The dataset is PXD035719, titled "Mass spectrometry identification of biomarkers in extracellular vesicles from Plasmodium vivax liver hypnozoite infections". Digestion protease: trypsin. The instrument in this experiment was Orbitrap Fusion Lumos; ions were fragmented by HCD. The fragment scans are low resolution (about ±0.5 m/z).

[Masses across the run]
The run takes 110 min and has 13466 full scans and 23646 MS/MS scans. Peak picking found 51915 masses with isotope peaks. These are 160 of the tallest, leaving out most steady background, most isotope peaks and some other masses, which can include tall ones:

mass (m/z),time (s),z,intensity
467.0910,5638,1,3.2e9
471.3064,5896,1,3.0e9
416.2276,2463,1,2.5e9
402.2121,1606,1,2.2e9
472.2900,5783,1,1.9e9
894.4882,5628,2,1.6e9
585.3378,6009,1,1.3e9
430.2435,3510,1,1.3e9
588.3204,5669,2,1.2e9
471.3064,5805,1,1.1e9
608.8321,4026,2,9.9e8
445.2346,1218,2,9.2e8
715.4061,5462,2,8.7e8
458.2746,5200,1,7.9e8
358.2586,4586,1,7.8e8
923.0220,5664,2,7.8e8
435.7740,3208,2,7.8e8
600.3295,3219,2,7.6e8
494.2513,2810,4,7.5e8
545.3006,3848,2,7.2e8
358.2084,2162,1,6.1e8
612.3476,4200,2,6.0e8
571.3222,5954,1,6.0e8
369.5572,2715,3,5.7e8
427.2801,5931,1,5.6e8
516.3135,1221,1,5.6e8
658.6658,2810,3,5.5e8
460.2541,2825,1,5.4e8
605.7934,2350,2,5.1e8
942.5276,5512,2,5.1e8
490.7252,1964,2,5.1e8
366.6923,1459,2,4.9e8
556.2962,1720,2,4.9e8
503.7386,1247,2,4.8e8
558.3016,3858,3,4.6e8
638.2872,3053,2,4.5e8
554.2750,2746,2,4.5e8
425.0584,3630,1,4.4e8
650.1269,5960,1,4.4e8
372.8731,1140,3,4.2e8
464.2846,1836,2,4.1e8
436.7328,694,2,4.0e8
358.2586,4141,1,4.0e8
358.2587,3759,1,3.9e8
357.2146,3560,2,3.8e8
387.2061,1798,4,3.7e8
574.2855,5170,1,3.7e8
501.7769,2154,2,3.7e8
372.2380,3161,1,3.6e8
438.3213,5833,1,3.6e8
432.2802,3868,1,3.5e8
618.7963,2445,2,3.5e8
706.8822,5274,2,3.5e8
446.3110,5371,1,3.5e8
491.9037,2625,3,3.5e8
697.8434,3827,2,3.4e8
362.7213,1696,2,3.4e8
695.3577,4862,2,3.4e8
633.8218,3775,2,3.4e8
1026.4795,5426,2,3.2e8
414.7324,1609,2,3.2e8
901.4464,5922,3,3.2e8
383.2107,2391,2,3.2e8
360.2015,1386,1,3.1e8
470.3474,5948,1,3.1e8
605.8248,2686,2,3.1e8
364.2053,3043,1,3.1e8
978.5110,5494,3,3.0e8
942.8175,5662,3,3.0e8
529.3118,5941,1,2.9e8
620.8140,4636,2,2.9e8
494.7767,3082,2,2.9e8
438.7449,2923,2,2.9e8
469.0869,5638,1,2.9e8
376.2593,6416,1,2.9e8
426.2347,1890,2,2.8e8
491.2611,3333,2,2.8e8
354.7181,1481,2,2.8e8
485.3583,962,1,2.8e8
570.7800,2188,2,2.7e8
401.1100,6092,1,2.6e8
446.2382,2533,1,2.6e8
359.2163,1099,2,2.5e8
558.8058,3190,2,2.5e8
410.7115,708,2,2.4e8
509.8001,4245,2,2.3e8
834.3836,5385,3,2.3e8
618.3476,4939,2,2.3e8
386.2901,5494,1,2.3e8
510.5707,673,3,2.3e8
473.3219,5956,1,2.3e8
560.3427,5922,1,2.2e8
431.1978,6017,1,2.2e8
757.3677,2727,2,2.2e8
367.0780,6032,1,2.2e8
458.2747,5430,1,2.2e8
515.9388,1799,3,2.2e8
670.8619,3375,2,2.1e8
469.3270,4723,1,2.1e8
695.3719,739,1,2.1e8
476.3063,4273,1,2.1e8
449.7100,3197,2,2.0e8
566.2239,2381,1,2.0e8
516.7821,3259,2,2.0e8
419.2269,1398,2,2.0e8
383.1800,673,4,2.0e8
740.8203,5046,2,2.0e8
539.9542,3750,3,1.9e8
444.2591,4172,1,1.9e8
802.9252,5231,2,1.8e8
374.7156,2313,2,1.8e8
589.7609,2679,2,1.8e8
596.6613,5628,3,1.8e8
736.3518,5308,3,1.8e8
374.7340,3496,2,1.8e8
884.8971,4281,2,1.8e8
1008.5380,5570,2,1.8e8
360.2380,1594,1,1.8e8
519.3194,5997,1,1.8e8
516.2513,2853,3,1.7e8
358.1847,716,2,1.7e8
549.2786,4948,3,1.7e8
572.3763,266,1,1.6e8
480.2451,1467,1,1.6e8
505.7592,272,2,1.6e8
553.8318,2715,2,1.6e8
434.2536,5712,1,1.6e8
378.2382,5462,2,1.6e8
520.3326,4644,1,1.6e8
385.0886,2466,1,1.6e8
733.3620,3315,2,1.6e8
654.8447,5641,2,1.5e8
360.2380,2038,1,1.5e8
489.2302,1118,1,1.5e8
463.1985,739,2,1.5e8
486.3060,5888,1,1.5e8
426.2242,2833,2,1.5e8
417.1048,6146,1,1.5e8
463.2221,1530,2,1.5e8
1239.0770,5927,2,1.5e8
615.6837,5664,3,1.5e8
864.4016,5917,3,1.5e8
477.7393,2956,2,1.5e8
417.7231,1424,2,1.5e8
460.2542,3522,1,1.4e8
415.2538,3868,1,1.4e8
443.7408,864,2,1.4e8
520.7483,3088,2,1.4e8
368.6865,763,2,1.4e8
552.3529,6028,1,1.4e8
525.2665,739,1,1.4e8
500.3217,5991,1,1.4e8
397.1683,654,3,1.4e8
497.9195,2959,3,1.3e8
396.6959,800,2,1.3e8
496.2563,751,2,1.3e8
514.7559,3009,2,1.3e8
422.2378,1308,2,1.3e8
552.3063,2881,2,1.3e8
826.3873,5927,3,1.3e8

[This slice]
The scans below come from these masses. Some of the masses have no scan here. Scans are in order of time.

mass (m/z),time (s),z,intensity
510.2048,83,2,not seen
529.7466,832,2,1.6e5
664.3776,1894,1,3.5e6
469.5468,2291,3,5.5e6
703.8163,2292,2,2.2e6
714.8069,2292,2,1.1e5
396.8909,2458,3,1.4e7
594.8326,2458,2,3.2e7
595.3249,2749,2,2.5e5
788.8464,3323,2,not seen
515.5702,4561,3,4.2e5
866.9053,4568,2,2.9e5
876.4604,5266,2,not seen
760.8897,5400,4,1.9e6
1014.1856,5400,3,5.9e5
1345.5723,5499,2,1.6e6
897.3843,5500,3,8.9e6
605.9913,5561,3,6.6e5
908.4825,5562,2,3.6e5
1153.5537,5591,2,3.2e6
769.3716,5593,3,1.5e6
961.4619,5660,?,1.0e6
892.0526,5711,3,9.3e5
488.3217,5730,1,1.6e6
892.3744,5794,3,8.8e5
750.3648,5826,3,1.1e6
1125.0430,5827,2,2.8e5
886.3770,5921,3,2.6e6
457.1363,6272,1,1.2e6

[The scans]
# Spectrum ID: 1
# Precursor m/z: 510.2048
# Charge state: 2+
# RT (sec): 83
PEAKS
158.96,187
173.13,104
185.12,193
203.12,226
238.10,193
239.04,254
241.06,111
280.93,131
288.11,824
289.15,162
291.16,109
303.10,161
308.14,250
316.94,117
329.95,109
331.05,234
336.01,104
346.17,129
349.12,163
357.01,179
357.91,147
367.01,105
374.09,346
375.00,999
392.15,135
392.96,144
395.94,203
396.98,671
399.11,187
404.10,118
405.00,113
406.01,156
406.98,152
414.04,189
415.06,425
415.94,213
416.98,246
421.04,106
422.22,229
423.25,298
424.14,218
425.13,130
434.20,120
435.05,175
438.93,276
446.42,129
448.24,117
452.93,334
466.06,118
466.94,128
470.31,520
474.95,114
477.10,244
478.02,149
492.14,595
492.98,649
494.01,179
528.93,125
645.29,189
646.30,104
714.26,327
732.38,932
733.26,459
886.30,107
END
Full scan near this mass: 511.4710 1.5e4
Peak annotations: y3 = 288.11, y4 = 375.00, y10(2+) = 452.93, b2 = 173.13, b4 = 316.94, b7 = 645.29, b8 = 732.38, b10 = 886.30, b8-H2O = 714.26, b7 iso1 = 646.30, b8 iso1 = 733.26
Leading candidate: DGGSRGDSPGD (confidence 99%)

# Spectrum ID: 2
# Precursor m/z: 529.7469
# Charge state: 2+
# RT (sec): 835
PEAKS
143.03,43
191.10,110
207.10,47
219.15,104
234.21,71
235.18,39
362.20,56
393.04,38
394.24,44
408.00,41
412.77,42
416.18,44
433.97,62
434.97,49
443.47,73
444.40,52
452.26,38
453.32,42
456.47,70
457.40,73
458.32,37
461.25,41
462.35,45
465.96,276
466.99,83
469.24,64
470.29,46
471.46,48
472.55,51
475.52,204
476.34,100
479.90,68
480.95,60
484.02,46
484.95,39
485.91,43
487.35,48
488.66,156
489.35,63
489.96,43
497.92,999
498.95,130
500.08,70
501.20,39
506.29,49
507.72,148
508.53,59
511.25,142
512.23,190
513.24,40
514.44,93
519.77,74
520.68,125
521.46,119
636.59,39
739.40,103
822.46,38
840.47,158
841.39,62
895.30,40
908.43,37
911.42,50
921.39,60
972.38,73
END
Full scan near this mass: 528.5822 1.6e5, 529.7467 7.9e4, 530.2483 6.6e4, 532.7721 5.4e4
Peak annotations: y2 = 234.21, y3 = 362.20, y4 = 475.52, y6 = 739.40, y7 = 840.47, y8 = 911.42, b2 = 219.15, y4-H2O = 457.40, y7-H2O = 822.46, a2 = 191.10, precursor-H2O(2+) = 520.68, y7 iso1 = 841.39
Leading candidate: M(+15.99)ATTM(+31.99)IQSK (confidence 85%)

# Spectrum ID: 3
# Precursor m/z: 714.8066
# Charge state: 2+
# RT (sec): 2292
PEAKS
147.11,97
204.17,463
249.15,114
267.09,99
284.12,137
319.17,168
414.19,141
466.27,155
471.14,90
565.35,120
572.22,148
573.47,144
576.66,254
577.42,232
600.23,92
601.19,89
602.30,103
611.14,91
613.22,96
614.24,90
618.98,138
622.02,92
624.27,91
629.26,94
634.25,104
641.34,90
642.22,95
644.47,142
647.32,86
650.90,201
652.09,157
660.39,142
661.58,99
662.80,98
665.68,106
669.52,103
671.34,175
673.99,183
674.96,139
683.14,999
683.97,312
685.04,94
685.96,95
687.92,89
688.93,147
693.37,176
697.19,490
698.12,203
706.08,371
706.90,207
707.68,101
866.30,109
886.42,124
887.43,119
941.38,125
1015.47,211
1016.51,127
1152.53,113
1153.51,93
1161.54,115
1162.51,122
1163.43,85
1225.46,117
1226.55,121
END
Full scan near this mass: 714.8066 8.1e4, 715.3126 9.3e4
Peak annotations: y1 = 147.11, y2 = 204.17, y8 = 886.42, y9 = 1015.47, y10 = 1152.53, y11(2+) = 641.34, b3 = 414.19, b5 = 600.23, b8 = 941.38, b10 = 1225.46, a2 = 249.15, a5 = 572.22, y4-NH3 or b8(2+) = 471.14, precursor-H2O(2+) = 706.08, y9 iso1 = 1016.51, y10 iso1 = 1153.51
Leading candidate: M(+15.99)EHEGEIVFDGK and a sodium ion in place of a proton (+21.982 Da), position not fixed by the fragments (confidence 90%)

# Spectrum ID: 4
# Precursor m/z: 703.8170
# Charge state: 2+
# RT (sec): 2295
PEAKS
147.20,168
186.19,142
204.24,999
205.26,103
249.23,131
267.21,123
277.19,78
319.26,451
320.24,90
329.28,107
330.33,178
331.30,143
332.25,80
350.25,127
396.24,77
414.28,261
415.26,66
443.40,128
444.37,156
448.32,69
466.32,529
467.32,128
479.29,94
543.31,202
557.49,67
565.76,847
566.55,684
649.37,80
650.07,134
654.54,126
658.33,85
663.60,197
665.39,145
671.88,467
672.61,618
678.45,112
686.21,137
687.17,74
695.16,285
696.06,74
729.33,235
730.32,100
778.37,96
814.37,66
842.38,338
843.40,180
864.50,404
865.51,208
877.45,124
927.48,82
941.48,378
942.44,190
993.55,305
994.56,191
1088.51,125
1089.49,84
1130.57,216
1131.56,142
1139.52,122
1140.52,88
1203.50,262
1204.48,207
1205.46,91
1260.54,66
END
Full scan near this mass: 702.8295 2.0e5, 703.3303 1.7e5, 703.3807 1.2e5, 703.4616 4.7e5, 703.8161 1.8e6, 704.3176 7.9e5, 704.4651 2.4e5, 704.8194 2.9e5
Against scan 3, the neutral mass is about 21.98 Da lighter. The peaks in common include that scan's b3, b8, y1 and y2. Shifted by that mass: scan 3's b10 to 1203.50, y8 to 864.50, y9 to 993.55, y10 to 1130.57.
Peak annotations: y1 = 147.20, y2 = 204.24, y3 = 319.26, y4 = 466.32, y6 = 678.45, y8 = 864.50, y9 = 993.55, y10 = 1130.57, y10(2+) = 565.76, b2 = 277.19, b3 = 414.28, b4 = 543.31, b6 = 729.33, b7 = 842.38, b8 = 941.48, b9 = 1088.51, b10 = 1203.50, b11 = 1260.54, y2-H2O = 186.19, y4-H2O = 448.32, b3-H2O = 396.24, a2 = 249.23, a7 = 814.37, precursor-H2O(2+) = 695.16, b3 iso1 = 415.26, y4 iso1 = 467.32, b6 iso1 = 730.32, b7 iso1 = 843.40, y8 iso1 = 865.51, b8 iso1 = 942.44, y9 iso1 = 994.56, b9 iso1 = 1089.49, y10 iso1 = 1131.56, b10 iso1 = 1204.48
Leading candidate: M(+15.99)EHEGEIVFDGK (confidence 99%)

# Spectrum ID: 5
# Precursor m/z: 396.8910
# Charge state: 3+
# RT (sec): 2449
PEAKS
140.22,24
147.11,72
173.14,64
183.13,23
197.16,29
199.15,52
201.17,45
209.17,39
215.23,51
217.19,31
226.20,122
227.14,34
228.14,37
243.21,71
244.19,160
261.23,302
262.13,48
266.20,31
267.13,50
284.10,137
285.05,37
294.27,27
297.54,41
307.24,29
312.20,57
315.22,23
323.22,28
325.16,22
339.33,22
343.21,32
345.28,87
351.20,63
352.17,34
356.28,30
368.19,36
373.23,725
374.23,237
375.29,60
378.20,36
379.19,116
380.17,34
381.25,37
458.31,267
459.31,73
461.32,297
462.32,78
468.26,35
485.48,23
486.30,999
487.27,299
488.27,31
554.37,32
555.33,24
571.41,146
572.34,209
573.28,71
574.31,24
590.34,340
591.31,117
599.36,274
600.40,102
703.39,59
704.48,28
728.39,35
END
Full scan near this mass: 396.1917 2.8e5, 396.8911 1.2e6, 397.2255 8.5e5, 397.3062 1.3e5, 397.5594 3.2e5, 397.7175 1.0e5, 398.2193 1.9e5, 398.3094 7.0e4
Peak annotations: y1 = 147.11, y2 = 261.23, y3 = 374.23, y4 = 461.32, y5 = 590.34, y6 = 703.39, b2 = 244.19, b3 = 373.23, b4 = 486.30, b5 = 599.36, b6 = 728.39, y2-H2O = 243.21, y5-H2O = 572.34, b2-H2O = 226.20, b4-H2O = 468.26, a3 = 345.28, a4 = 458.31, y3 iso1 = 375.29, y4 iso1 = 462.32, b4 iso1 = 487.27, y5 iso1 = 591.31, b5 iso1 = 600.40, y6 iso1 = 704.48
Leading candidate: RSELLESLNK (confidence 99%)

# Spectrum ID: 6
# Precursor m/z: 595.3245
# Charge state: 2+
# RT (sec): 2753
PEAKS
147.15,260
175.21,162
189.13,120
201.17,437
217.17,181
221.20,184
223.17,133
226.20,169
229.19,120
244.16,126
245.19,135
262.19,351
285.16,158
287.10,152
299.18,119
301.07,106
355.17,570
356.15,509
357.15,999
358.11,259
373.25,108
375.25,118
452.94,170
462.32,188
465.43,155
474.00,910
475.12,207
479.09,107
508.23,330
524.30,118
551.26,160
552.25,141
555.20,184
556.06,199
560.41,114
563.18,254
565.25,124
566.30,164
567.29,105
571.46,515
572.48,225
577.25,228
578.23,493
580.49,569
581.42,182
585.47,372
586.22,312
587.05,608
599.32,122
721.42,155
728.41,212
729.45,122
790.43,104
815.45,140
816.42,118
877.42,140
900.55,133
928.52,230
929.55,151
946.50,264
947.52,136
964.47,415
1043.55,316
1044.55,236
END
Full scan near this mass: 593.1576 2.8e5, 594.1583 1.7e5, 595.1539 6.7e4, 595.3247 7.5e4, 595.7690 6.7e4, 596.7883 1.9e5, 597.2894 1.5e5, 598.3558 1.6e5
Relative to scan 5, this peptide measures about 0.98 Da heavier. The peaks in common include that scan's b2, b3, b5, b6 and y1.
Peak annotations: y1 = 147.15, y2 = 262.19, y3 = 375.25, y4 = 462.32, y8 = 946.50, y8(2+) = 474.00, b2 = 244.16, b3 = 373.25, b5 = 599.32, b6 = 728.41, b7 = 815.45, b8 = 928.52, b9 = 1043.55, y3-H2O = 357.15, b2-H2O = 226.20, b3-H2O = 355.17, a8 = 900.55, precursor-H2O(2+) = 586.22, y3-H2O iso1 = 358.11, b6 iso1 = 729.45, b8 iso1 = 929.55, y8 iso1 = 947.52, b9 iso1 = 1044.55
Leading candidate: RSELLESLN(+0.98)K (confidence 98%)

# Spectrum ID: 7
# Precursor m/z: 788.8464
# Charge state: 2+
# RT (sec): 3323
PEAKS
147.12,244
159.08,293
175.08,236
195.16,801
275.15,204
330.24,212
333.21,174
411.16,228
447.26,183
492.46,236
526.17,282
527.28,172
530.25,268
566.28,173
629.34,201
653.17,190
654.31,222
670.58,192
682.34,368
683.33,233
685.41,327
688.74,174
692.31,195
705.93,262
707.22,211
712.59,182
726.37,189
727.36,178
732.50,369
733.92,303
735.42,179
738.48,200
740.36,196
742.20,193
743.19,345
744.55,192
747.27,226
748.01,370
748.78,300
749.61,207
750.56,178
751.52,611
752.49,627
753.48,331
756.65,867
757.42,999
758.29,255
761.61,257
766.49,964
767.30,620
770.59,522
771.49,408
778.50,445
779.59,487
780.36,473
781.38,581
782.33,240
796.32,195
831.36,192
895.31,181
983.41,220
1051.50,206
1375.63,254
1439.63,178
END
Peak annotations: y1 = 147.12, y2 = 333.21, y3 = 447.26, y5 = 796.32, y6 = 895.31, y8 = 1051.50, y12 = 1439.63, b2 = 195.16, b4 = 411.16, b5 = 526.17, b7 = 682.34, b8 = 781.38, b9 = 983.41, b9(2+) = 492.46, y5-H2O = 778.50, a7 = 654.31, precursor-H2O(2+) = 779.59, Imm-W = 159.08, b8 iso1 = 782.33
Leading candidate: HGTDDGVVW(+15.99)M(+15.99)NWK (confidence 90%)

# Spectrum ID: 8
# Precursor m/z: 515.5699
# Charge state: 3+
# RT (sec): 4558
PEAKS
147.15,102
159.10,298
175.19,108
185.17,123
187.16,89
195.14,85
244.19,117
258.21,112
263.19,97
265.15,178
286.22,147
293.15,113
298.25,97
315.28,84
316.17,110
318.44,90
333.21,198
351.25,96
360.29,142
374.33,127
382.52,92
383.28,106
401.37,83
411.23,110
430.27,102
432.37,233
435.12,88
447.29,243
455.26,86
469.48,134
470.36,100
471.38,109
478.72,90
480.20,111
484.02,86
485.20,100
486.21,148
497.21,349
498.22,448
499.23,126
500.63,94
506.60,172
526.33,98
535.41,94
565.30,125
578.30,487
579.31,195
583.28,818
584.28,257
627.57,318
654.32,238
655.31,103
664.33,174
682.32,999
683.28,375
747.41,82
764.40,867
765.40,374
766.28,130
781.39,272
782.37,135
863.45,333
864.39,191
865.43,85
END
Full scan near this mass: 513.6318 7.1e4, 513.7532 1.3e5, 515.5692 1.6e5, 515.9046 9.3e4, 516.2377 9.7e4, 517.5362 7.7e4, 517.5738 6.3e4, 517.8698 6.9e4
Against scan 7, this peptide measures about 31.99 Da lighter. The peaks in common include that scan's b2, b4, b7, b8, y1, y2 and y3. Shifted by that mass: that scan's y5 to 764.40, y6 to 863.45.
Peak annotations: y1 = 147.15, y2 = 333.21, y3 = 447.29, y4 = 578.30, y5 = 764.40, y6 = 863.45, y6(2+) = 432.37, b2 = 195.14, b4 = 411.23, b6 = 583.28, b7 = 682.32, b8 = 781.39, y2-NH3 = 316.17, y3-NH3 = 430.27, y5-NH3 = 747.41, b7-H2O = 664.33, a5 = 498.22, Imm-W = 159.10, y4 iso1 = 579.31, b6 iso1 = 584.28, b7 iso1 = 683.28, y5 iso1 = 765.40, b8 iso1 = 782.37, y6 iso1 = 864.39
Leading candidate: HGTDDGVVWMNWK (confidence 99%)

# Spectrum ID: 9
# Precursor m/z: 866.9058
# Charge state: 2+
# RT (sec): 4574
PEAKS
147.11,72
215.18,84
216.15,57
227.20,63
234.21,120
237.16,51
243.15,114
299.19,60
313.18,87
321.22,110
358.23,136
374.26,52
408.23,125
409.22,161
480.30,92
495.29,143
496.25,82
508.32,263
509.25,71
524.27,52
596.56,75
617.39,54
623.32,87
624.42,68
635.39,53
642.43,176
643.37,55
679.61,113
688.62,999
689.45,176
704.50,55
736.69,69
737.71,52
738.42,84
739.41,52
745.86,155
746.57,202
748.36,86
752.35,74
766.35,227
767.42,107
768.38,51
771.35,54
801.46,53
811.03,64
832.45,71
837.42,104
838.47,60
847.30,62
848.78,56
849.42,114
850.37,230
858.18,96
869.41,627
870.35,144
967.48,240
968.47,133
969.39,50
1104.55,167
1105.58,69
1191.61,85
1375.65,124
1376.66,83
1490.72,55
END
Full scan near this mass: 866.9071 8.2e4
Peak annotations: y1 = 147.11, y2 = 234.21, y3 = 321.22, y4 = 408.23, y5 = 495.29, y6 = 642.43, y7 = 771.35, y9 = 967.48, y10 = 1104.55, y11 = 1191.61, y11(2+) = 596.56, y13 = 1375.65, y13(2+) = 688.62, y14 = 1490.72, y14(2+) = 745.86, b2 = 243.15, b3 = 358.23, b7 = 766.35, y8-H2O = 850.37, y15-H2O(2+) = 801.46, b5-H2O = 524.27, b7-H2O = 748.36, b8-H2O = 847.30, a2 = 215.18, a7 = 738.42, a8 = 837.42, precursor-H2O(2+) = 858.18, y6 iso1 = 643.37, b7 iso1 = 767.42, y9 iso1 = 968.47, y10 iso1 = 1105.58, y13 iso1 = 1376.66
Leading candidate: IEDPSSHVPEFSSSSK (confidence 99%)

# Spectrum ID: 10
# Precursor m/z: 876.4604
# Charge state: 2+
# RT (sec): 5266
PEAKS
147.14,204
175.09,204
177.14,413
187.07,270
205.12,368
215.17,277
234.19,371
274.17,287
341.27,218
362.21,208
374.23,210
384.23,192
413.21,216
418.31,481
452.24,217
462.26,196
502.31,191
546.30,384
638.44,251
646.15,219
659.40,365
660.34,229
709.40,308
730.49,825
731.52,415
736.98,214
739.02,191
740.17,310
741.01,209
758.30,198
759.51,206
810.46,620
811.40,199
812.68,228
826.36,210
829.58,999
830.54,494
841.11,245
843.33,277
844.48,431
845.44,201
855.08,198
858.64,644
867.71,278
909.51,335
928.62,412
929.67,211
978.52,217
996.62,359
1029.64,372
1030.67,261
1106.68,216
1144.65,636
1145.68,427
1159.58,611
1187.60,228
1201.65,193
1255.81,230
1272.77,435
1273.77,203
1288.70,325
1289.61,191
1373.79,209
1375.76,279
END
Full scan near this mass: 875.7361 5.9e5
Peak annotations: y1 = 147.14, y2 = 234.19, y4 = 418.31, y5 = 546.30, y6 = 659.40, y7 = 730.49, y8 = 829.58, y9 = 928.62, y10 = 1029.64, y11 = 1144.65, y12 = 1272.77, y13 = 1373.79, b2 = 205.12, y12-NH3 = 1255.81, b2-H2O = 187.07, b3-H2O = 274.17, b5-H2O = 462.26, a2 = 177.14, a5 = 452.24, precursor-H2O(2+) = 867.71, y7 iso1 = 731.52, y8 iso1 = 830.54, y9 iso1 = 929.67, y10 iso1 = 1030.67, y11 iso1 = 1145.68, y12 iso1 = 1273.77
Leading candidate: GFSSTQDTVVALQALSK (confidence 99%)

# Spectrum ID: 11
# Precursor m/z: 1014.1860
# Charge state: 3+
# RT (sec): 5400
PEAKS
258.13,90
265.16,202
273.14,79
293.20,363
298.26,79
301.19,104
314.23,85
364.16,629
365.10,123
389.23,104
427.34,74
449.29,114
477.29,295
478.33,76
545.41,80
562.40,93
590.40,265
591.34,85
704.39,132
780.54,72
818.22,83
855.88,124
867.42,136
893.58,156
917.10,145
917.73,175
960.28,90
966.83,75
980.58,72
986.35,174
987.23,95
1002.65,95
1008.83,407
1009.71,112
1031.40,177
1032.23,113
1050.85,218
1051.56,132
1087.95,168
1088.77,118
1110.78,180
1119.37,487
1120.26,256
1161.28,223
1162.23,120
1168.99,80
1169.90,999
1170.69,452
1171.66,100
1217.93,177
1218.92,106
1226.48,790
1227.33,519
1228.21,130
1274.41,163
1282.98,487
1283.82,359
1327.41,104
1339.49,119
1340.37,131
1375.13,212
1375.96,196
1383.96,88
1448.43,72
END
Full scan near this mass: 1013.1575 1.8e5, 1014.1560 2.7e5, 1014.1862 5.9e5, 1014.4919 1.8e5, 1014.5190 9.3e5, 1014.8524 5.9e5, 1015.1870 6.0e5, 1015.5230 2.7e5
Peak annotations: y3 = 389.23, y6 = 704.39, y7 = 867.42, y8 = 980.58, y16(2+) = 986.35, y17(2+) = 1050.85, y18(2+) = 1119.37, y19(2+) = 1169.90, y21(2+) = 1282.98, y22(2+) = 1339.49, b2 = 293.20, b3 = 364.16, b4 = 477.29, b16(2+) = 966.83, b17(2+) = 1031.40, b18(2+) = 1087.95, b23(2+) = 1383.96, a2 = 265.16, a4 = 449.29, a5 = 562.40, y5 or b5 = 590.40, b15-H2O(2+) or y22(3+) = 893.58, b20(2+) or y20(2+) = 1226.48, b3 iso1 = 365.10, b4 iso1 = 478.33
Leading candidate: YEALLLTHETSIRYLQEIYNSNNQK (confidence 99%)

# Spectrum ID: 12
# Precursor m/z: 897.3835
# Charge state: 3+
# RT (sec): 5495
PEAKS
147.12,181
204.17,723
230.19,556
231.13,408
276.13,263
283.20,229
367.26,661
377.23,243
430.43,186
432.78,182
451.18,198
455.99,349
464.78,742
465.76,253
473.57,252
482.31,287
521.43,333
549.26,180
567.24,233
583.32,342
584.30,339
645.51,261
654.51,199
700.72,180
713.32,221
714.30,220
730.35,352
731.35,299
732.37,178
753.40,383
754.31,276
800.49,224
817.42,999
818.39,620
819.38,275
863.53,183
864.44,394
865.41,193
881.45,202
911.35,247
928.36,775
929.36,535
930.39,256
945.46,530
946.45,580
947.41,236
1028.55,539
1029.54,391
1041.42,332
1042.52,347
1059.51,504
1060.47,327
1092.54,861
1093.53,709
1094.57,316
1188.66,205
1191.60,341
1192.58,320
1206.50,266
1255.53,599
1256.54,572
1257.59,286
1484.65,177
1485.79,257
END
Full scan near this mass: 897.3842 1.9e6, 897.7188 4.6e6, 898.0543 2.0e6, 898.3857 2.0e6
Peak annotations: y1 = 147.12, y2 = 204.17, y3 = 367.26, y4 = 482.31, y5 = 583.32, y6 = 730.35, y7 = 817.42, y8 = 945.46, y9 = 1092.54, y10 = 1255.53, y12 = 1484.65, y20(2+) = 1188.66, b8(2+) = 430.43, b9 = 946.45, b10 = 1059.51, b11 = 1206.50, b12(2+) = 654.51, b5-H2O = 451.18, b6-NH3 = 567.24, b10-NH3 = 1042.52, b12-H2O(2+) = 645.51, b7-H2O or y6-NH3 = 713.32, b9-H2O or b16-H2O(2+) = 928.36, y7 iso1 = 818.39, b9 iso1 = 947.41, b10 iso1 = 1060.47, y9 iso1 = 1093.53, y10 iso1 = 1256.54
Leading candidate: QADGPDM(+15.99)QSLFTQYFQSM(+15.99)TDYGK (confidence 99%)

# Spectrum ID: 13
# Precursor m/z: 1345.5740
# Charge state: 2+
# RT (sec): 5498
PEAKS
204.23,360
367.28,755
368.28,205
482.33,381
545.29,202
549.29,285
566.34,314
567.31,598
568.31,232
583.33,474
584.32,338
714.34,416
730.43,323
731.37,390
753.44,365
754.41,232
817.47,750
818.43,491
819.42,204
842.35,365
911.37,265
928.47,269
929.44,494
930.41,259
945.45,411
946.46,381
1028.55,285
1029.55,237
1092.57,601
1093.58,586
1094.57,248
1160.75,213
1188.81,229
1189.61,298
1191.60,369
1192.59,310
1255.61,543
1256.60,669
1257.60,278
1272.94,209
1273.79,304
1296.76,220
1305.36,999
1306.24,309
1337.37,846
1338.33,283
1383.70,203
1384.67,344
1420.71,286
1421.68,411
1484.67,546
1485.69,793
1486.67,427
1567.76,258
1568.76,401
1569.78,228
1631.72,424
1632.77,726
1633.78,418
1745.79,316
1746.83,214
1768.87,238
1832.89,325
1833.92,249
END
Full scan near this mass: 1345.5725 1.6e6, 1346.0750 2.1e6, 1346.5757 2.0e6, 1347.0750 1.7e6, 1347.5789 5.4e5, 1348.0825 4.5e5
Same neutral mass as scan 12, at another charge and at about the same time. The peaks in common include that scan's y5, y6, y7, y8, y9, y10, y12 and y20(2+).
Peak annotations: y2 = 204.23, y3 = 367.28, y4 = 482.33, y5 = 583.33, y6 = 730.43, y7 = 817.47, y8 = 945.45, y9 = 1092.57, y10 = 1255.61, y11 = 1383.70, y12 = 1484.67, y13 = 1631.72, y20(2+) = 1188.81, b7 = 731.37, b15 = 1745.79, b6-H2O = 566.34, b6-NH3 = 567.31, b7-NH3 = 714.34, b8-NH3 = 842.35, b9-NH3 = 929.44, b11-NH3 = 1189.61, b9-H2O or y8-NH3 = 928.47, y3 iso1 = 368.28, b6-NH3 iso1 = 568.31, y7 iso1 = 818.43, b9-NH3 iso1 = 930.41, b15 iso1 = 1746.83
Leading candidate: QADGPDM(+15.99)QSLFTQYFQSM(+15.99)TDYGK (confidence 99%)

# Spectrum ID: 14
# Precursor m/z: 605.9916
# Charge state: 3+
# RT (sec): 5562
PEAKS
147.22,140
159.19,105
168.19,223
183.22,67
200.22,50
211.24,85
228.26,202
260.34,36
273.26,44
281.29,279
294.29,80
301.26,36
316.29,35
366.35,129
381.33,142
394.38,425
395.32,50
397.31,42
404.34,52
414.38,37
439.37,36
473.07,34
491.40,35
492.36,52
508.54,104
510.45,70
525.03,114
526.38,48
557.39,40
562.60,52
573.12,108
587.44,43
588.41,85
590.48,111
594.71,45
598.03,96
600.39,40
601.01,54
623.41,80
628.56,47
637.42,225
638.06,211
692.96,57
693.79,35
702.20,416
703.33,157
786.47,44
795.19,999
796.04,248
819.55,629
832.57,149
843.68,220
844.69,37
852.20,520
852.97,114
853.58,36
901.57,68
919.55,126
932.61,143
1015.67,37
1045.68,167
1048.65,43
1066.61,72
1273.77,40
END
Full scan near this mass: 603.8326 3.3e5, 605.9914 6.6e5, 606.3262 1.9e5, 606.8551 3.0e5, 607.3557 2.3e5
Peak annotations: y1 = 147.22, y2 = 260.34, y4 = 404.34, y9(2+) = 473.07, y10 = 1015.67, y10(2+) = 508.54, y11(2+) = 573.12, y12 = 1273.77, y12(2+) = 637.42, y13(2+) = 702.20, y14(2+) = 795.19, y15(2+) = 852.20, b2 = 228.26, b3 = 414.38, y13-H2O(2+) = 692.96, b2-NH3 = 211.24, b3-NH3 = 397.31, b4-NH3 = 526.38, a2 = 200.22, Imm-W = 159.19
Leading candidate: INWEEEAASRLLGSLK (confidence 99%)

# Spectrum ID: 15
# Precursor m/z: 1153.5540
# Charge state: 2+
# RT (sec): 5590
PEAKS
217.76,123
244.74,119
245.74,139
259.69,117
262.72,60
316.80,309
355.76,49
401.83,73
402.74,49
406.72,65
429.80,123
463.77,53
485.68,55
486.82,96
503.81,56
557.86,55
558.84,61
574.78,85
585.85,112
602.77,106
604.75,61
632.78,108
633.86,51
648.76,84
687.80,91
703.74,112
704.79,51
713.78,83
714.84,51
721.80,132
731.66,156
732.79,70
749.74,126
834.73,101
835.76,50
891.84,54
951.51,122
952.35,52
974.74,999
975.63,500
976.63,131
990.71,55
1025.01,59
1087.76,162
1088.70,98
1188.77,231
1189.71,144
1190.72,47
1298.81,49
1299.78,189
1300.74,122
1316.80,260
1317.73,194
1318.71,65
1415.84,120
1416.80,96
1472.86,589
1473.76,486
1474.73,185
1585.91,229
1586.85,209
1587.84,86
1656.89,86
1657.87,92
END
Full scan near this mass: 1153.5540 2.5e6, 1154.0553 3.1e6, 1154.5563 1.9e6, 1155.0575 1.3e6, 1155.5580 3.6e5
Peak annotations: y6 = 749.74, y8 = 974.74, y9 = 1087.76, y10 = 1188.77, y11 = 1316.80, y12 = 1415.84, y13 = 1472.86, y14 = 1585.91, y15 = 1656.89, y18(2+) = 1025.01, b7 = 834.73, b8 = 891.84, b9 = 990.71, y11-H2O = 1298.81, y11-NH3 = 1299.78, b7 iso1 = 835.76, y8 iso1 = 975.63, y9 iso1 = 1088.70, y10 iso1 = 1189.71, y11-NH3 iso1 = 1300.74, y11 iso1 = 1317.73, y12 iso1 = 1416.80, y13 iso1 = 1473.76, y14 iso1 = 1586.85, y15 iso1 = 1657.87
Leading candidate: EEFPFALGVQTLPQTC(+57.02)DEPK (confidence 99%)

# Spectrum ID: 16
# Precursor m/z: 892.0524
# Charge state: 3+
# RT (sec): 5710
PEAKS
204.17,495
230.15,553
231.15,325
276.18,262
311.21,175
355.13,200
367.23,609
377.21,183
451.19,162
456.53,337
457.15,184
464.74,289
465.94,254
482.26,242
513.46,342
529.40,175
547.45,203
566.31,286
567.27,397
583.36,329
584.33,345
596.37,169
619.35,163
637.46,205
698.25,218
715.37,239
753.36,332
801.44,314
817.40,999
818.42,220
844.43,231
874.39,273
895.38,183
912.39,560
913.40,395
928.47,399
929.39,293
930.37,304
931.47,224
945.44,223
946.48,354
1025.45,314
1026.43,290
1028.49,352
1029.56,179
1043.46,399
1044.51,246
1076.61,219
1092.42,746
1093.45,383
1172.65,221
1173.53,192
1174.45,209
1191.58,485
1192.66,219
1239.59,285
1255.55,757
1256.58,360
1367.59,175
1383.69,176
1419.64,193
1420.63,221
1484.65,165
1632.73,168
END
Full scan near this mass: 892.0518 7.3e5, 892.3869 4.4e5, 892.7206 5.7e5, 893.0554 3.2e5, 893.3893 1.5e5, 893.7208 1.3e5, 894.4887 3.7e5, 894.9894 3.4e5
Against scan 12, the neutral mass is about 15.99 Da lighter. Recurring here: scan 12's y3, y4, y5, y7, y8, y9, y10 and y12. Moved by the same mass: scan 12's b9 to 930.37, b10 to 1043.46.
Peak annotations: y2 = 204.17, y3 = 367.23, y4 = 482.26, y5 = 583.36, y7 = 817.40, y8 = 945.44, y9 = 1092.42, y10 = 1255.55, y11 = 1383.69, y12 = 1484.65, b6 = 584.33, b7 = 715.37, b9 = 930.37, b10 = 1043.46, b13 = 1419.64, b4-NH3 = 355.13, b5-H2O = 451.19, b6-NH3 = 567.27, b7-NH3 = 698.25, b9-H2O = 912.39, b10-H2O = 1025.45, b12-H2O(2+) = 637.46, y5-NH3 or b6-H2O = 566.31, y7 iso1 = 818.42, b9-H2O iso1 = 913.40, b9 iso1 = 931.47, b10 iso1 = 1044.51, y9 iso1 = 1093.45, y10 iso1 = 1256.58
Leading candidate: QADGPDMQSLFTQYFQSM(+15.99)TDYGK (confidence 99%)

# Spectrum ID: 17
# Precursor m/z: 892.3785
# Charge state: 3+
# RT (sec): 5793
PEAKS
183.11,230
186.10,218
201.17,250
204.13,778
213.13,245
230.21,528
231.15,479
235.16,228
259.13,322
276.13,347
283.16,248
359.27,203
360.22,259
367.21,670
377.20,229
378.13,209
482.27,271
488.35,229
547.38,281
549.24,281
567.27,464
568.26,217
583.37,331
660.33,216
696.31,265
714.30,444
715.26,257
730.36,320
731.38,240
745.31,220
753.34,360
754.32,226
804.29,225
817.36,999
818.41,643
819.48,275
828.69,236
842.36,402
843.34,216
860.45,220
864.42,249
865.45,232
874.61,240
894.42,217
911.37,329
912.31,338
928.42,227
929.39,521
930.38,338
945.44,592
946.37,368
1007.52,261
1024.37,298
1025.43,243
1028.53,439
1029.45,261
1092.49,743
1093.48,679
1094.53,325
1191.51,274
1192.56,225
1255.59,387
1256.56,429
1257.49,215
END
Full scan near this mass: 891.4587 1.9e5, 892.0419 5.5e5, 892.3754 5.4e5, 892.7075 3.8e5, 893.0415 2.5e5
Against scan 16, the neutral mass is about 0.98 Da heavier. Shared peaks include scan 16's y2, y3, y4, y5 and y7.
Peak annotations: y2 = 204.13, y3 = 367.21, y4 = 482.27, y5 = 583.37, y6 = 730.36, y7 = 817.36, y8 = 946.37, y9 = 1093.48, y9(2+) = 547.38, y10 = 1256.56, b5(2+) = 235.16, y2-H2O = 186.10, y8-H2O = 928.42, y14-H2O(2+) = 864.42, b2-NH3 = 183.11, b6-NH3 = 567.27, b6-NH3 iso1 = 568.26, y7 iso1 = 818.41, y9 iso1 = 1094.53, y10 iso1 = 1257.49
Leading candidate: QADGPDMQSLFTQYFQ(+0.98)SM(+15.99)TDYGK (confidence 70%); QADGPDMQSLFTQ(+0.98)YFQSM(+15.99)TDYGK (confidence 20%)
The peaks do not settle the modification site.

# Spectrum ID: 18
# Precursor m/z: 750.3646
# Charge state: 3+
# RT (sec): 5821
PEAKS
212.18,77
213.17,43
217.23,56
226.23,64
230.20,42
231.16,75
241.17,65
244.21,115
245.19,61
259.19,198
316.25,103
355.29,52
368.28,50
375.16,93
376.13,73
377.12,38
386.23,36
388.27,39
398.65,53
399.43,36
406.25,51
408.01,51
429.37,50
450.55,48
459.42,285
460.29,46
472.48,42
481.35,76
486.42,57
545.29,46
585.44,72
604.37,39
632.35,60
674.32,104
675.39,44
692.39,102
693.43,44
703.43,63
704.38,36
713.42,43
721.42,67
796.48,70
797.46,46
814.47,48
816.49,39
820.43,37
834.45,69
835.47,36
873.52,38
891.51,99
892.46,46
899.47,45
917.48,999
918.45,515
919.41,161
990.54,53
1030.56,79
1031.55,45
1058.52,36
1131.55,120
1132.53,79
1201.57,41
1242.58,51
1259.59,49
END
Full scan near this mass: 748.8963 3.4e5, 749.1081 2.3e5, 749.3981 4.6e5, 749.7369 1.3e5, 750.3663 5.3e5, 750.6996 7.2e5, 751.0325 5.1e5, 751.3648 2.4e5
Against scan 15, the neutral mass is about 57.02 Da lighter. Shared peaks include scan 15's b7, b8 and b9. Shifted by that mass: scan 15's y6 to 692.39, y8 to 917.48, y9 to 1030.56, y10 to 1131.55, y11 to 1259.59.
Peak annotations: y2 = 244.21, y6 = 692.39, y7 = 820.43, y8 = 917.48, y8(2+) = 459.42, y9 = 1030.56, y10 = 1131.55, y11 = 1259.59, b2 = 259.19, b3 = 406.25, b6 = 721.42, b7 = 834.45, b8 = 891.51, b9 = 990.54, y2-H2O = 226.23, y3-H2O = 355.29, y6-H2O = 674.32, y8-H2O = 899.47, b2-H2O = 241.17, b3-H2O = 388.27, b5-H2O = 632.35, b6-H2O = 703.43, b7-H2O = 816.49, b8-H2O = 873.52, a2 = 231.16, b6-H2O iso1 = 704.38, b7 iso1 = 835.47, b8 iso1 = 892.46, y8 iso1 = 918.45, y9 iso1 = 1031.55, y10 iso1 = 1132.53
Leading candidate: EEFPFALGVQTLPQTCDEPK (confidence 99%)

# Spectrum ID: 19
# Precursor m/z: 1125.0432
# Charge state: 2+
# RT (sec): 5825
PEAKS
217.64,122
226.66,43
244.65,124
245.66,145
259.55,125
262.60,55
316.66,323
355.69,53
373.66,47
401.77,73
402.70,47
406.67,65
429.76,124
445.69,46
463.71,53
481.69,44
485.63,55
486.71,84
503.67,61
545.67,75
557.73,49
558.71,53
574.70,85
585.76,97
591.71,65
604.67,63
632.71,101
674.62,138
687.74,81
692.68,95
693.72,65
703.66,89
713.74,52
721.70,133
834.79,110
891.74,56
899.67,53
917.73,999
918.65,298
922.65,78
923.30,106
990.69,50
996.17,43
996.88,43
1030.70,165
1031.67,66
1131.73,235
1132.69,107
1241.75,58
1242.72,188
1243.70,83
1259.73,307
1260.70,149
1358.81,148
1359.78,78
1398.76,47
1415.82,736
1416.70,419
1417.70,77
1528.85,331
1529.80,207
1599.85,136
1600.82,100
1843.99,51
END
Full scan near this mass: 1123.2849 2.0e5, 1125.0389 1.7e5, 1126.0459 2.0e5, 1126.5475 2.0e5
Same neutral mass as scan 18, at another charge and at about the same time. Shared peaks include scan 18's b7, b8, b9, y6, y8, y9, y10 and y11.
Peak annotations: y6 = 692.68, y8 = 917.73, y9 = 1030.70, y10 = 1131.73, y11 = 1259.73, y12 = 1358.81, y13 = 1415.82, y14 = 1528.85, y15 = 1599.85, y17 = 1843.99, y17(2+) = 922.65, y18(2+) = 996.17, b2 = 259.55, b6 = 721.70, b7 = 834.79, b8 = 891.74, b9 = 990.69, y6-H2O = 674.62, y8-H2O = 899.67, y11-H2O = 1241.75, y11-NH3 = 1242.72, y13-NH3 = 1398.76, b4-H2O = 485.63, b5-H2O = 632.71, b6-H2O = 703.66, y8 iso1 = 918.65, y9 iso1 = 1031.67, y10 iso1 = 1132.69, y11-NH3 iso1 = 1243.70, y11 iso1 = 1260.70, y12 iso1 = 1359.78, y13 iso1 = 1416.70, y14 iso1 = 1529.80, y15 iso1 = 1600.82
Leading candidate: EEFPFALGVQTLPQTCDEPK (confidence 99%)

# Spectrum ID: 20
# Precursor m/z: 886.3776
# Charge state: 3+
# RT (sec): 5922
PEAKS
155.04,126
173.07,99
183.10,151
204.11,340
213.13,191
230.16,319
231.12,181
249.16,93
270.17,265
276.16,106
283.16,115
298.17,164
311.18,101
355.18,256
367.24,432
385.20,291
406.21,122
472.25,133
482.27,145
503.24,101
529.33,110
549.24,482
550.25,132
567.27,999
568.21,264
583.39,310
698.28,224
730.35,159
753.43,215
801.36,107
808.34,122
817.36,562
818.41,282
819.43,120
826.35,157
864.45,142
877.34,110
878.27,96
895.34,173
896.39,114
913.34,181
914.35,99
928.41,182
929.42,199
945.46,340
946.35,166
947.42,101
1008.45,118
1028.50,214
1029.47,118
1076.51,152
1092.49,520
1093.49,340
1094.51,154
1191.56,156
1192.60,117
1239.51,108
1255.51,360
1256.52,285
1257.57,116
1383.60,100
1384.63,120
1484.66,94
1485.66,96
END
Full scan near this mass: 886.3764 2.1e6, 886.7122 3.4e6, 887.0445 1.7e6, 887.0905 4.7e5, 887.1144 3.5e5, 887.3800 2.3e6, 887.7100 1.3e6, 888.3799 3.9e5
Relative to scan 16, the neutral mass is about 17.02 Da lighter. Shared peaks include that scan's y4, y5, y7, y8, y9, y10, y11 and y12. Moved by the same mass: that scan's b6 to 567.27, b7 to 698.28, b9 to 913.34.
Peak annotations: y2 = 204.11, y3 = 367.24, y4 = 482.27, y5 = 583.39, y6 = 730.35, y7 = 817.36, y8 = 945.46, y9 = 1092.49, y10 = 1255.51, y11 = 1383.60, y12 = 1484.66, b2 = 183.10, b3 = 298.17, b4 = 355.18, b6 = 567.27, b7 = 698.28, b8 = 826.35, b9 = 913.34, y8-NH3 = 928.41, b6-H2O = 549.24, b8-H2O = 808.34, b9-H2O = 895.34, b10-H2O = 1008.45, b13-H2O = 1384.63, a2 = 155.04, a3 = 270.17, b6 iso1 = 568.21, y7 iso1 = 818.41, b9 iso1 = 914.35, y8 iso1 = 946.35, y9 iso1 = 1093.49, y10 iso1 = 1256.52, y12 iso1 = 1485.66
Leading candidate: (-17.03)-QADGPDMQSLFTQYFQSM(+15.99)TDYGK (confidence 99%)

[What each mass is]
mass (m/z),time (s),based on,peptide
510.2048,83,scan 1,DGGSRGDSPGD
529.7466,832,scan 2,M(+15.99)ATTM(+31.99)IQSK
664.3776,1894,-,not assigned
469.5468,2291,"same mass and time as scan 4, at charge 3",M(+15.99)EHEGEIVFDGK
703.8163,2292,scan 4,M(+15.99)EHEGEIVFDGK
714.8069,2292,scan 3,M(+15.99)EHEGEIVFDGK with a sodium ion in place of a proton (+21.982 Da); the site is not settled
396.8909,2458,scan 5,RSELLESLNK
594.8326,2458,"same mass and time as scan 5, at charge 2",RSELLESLNK
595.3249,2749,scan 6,RSELLESLN(+0.98)K
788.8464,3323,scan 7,HGTDDGVVW(+15.99)M(+15.99)NWK
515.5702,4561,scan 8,HGTDDGVVWMNWK
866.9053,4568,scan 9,IEDPSSHVPEFSSSSK
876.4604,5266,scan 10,GFSSTQDTVVALQALSK
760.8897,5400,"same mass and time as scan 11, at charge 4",YEALLLTHETSIRYLQEIYNSNNQK
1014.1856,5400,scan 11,YEALLLTHETSIRYLQEIYNSNNQK
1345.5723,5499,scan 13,QADGPDM(+15.99)QSLFTQYFQSM(+15.99)TDYGK
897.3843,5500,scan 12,QADGPDM(+15.99)QSLFTQYFQSM(+15.99)TDYGK
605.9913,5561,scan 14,INWEEEAASRLLGSLK
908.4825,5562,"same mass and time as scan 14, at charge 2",INWEEEAASRLLGSLK
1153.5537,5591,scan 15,EEFPFALGVQTLPQTC(+57.02)DEPK
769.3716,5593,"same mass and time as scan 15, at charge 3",EEFPFALGVQTLPQTC(+57.02)DEPK
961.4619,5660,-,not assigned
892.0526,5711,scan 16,QADGPDMQSLFTQYFQSM(+15.99)TDYGK
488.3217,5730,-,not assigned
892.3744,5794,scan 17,QADGPDMQSLFTQYFQ(+0.98)SM(+15.99)TDYGK (site uncertain)
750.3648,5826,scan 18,EEFPFALGVQTLPQTCDEPK
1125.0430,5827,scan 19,EEFPFALGVQTLPQTCDEPK
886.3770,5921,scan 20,(-17.03)-QADGPDMQSLFTQYFQSM(+15.99)TDYGK
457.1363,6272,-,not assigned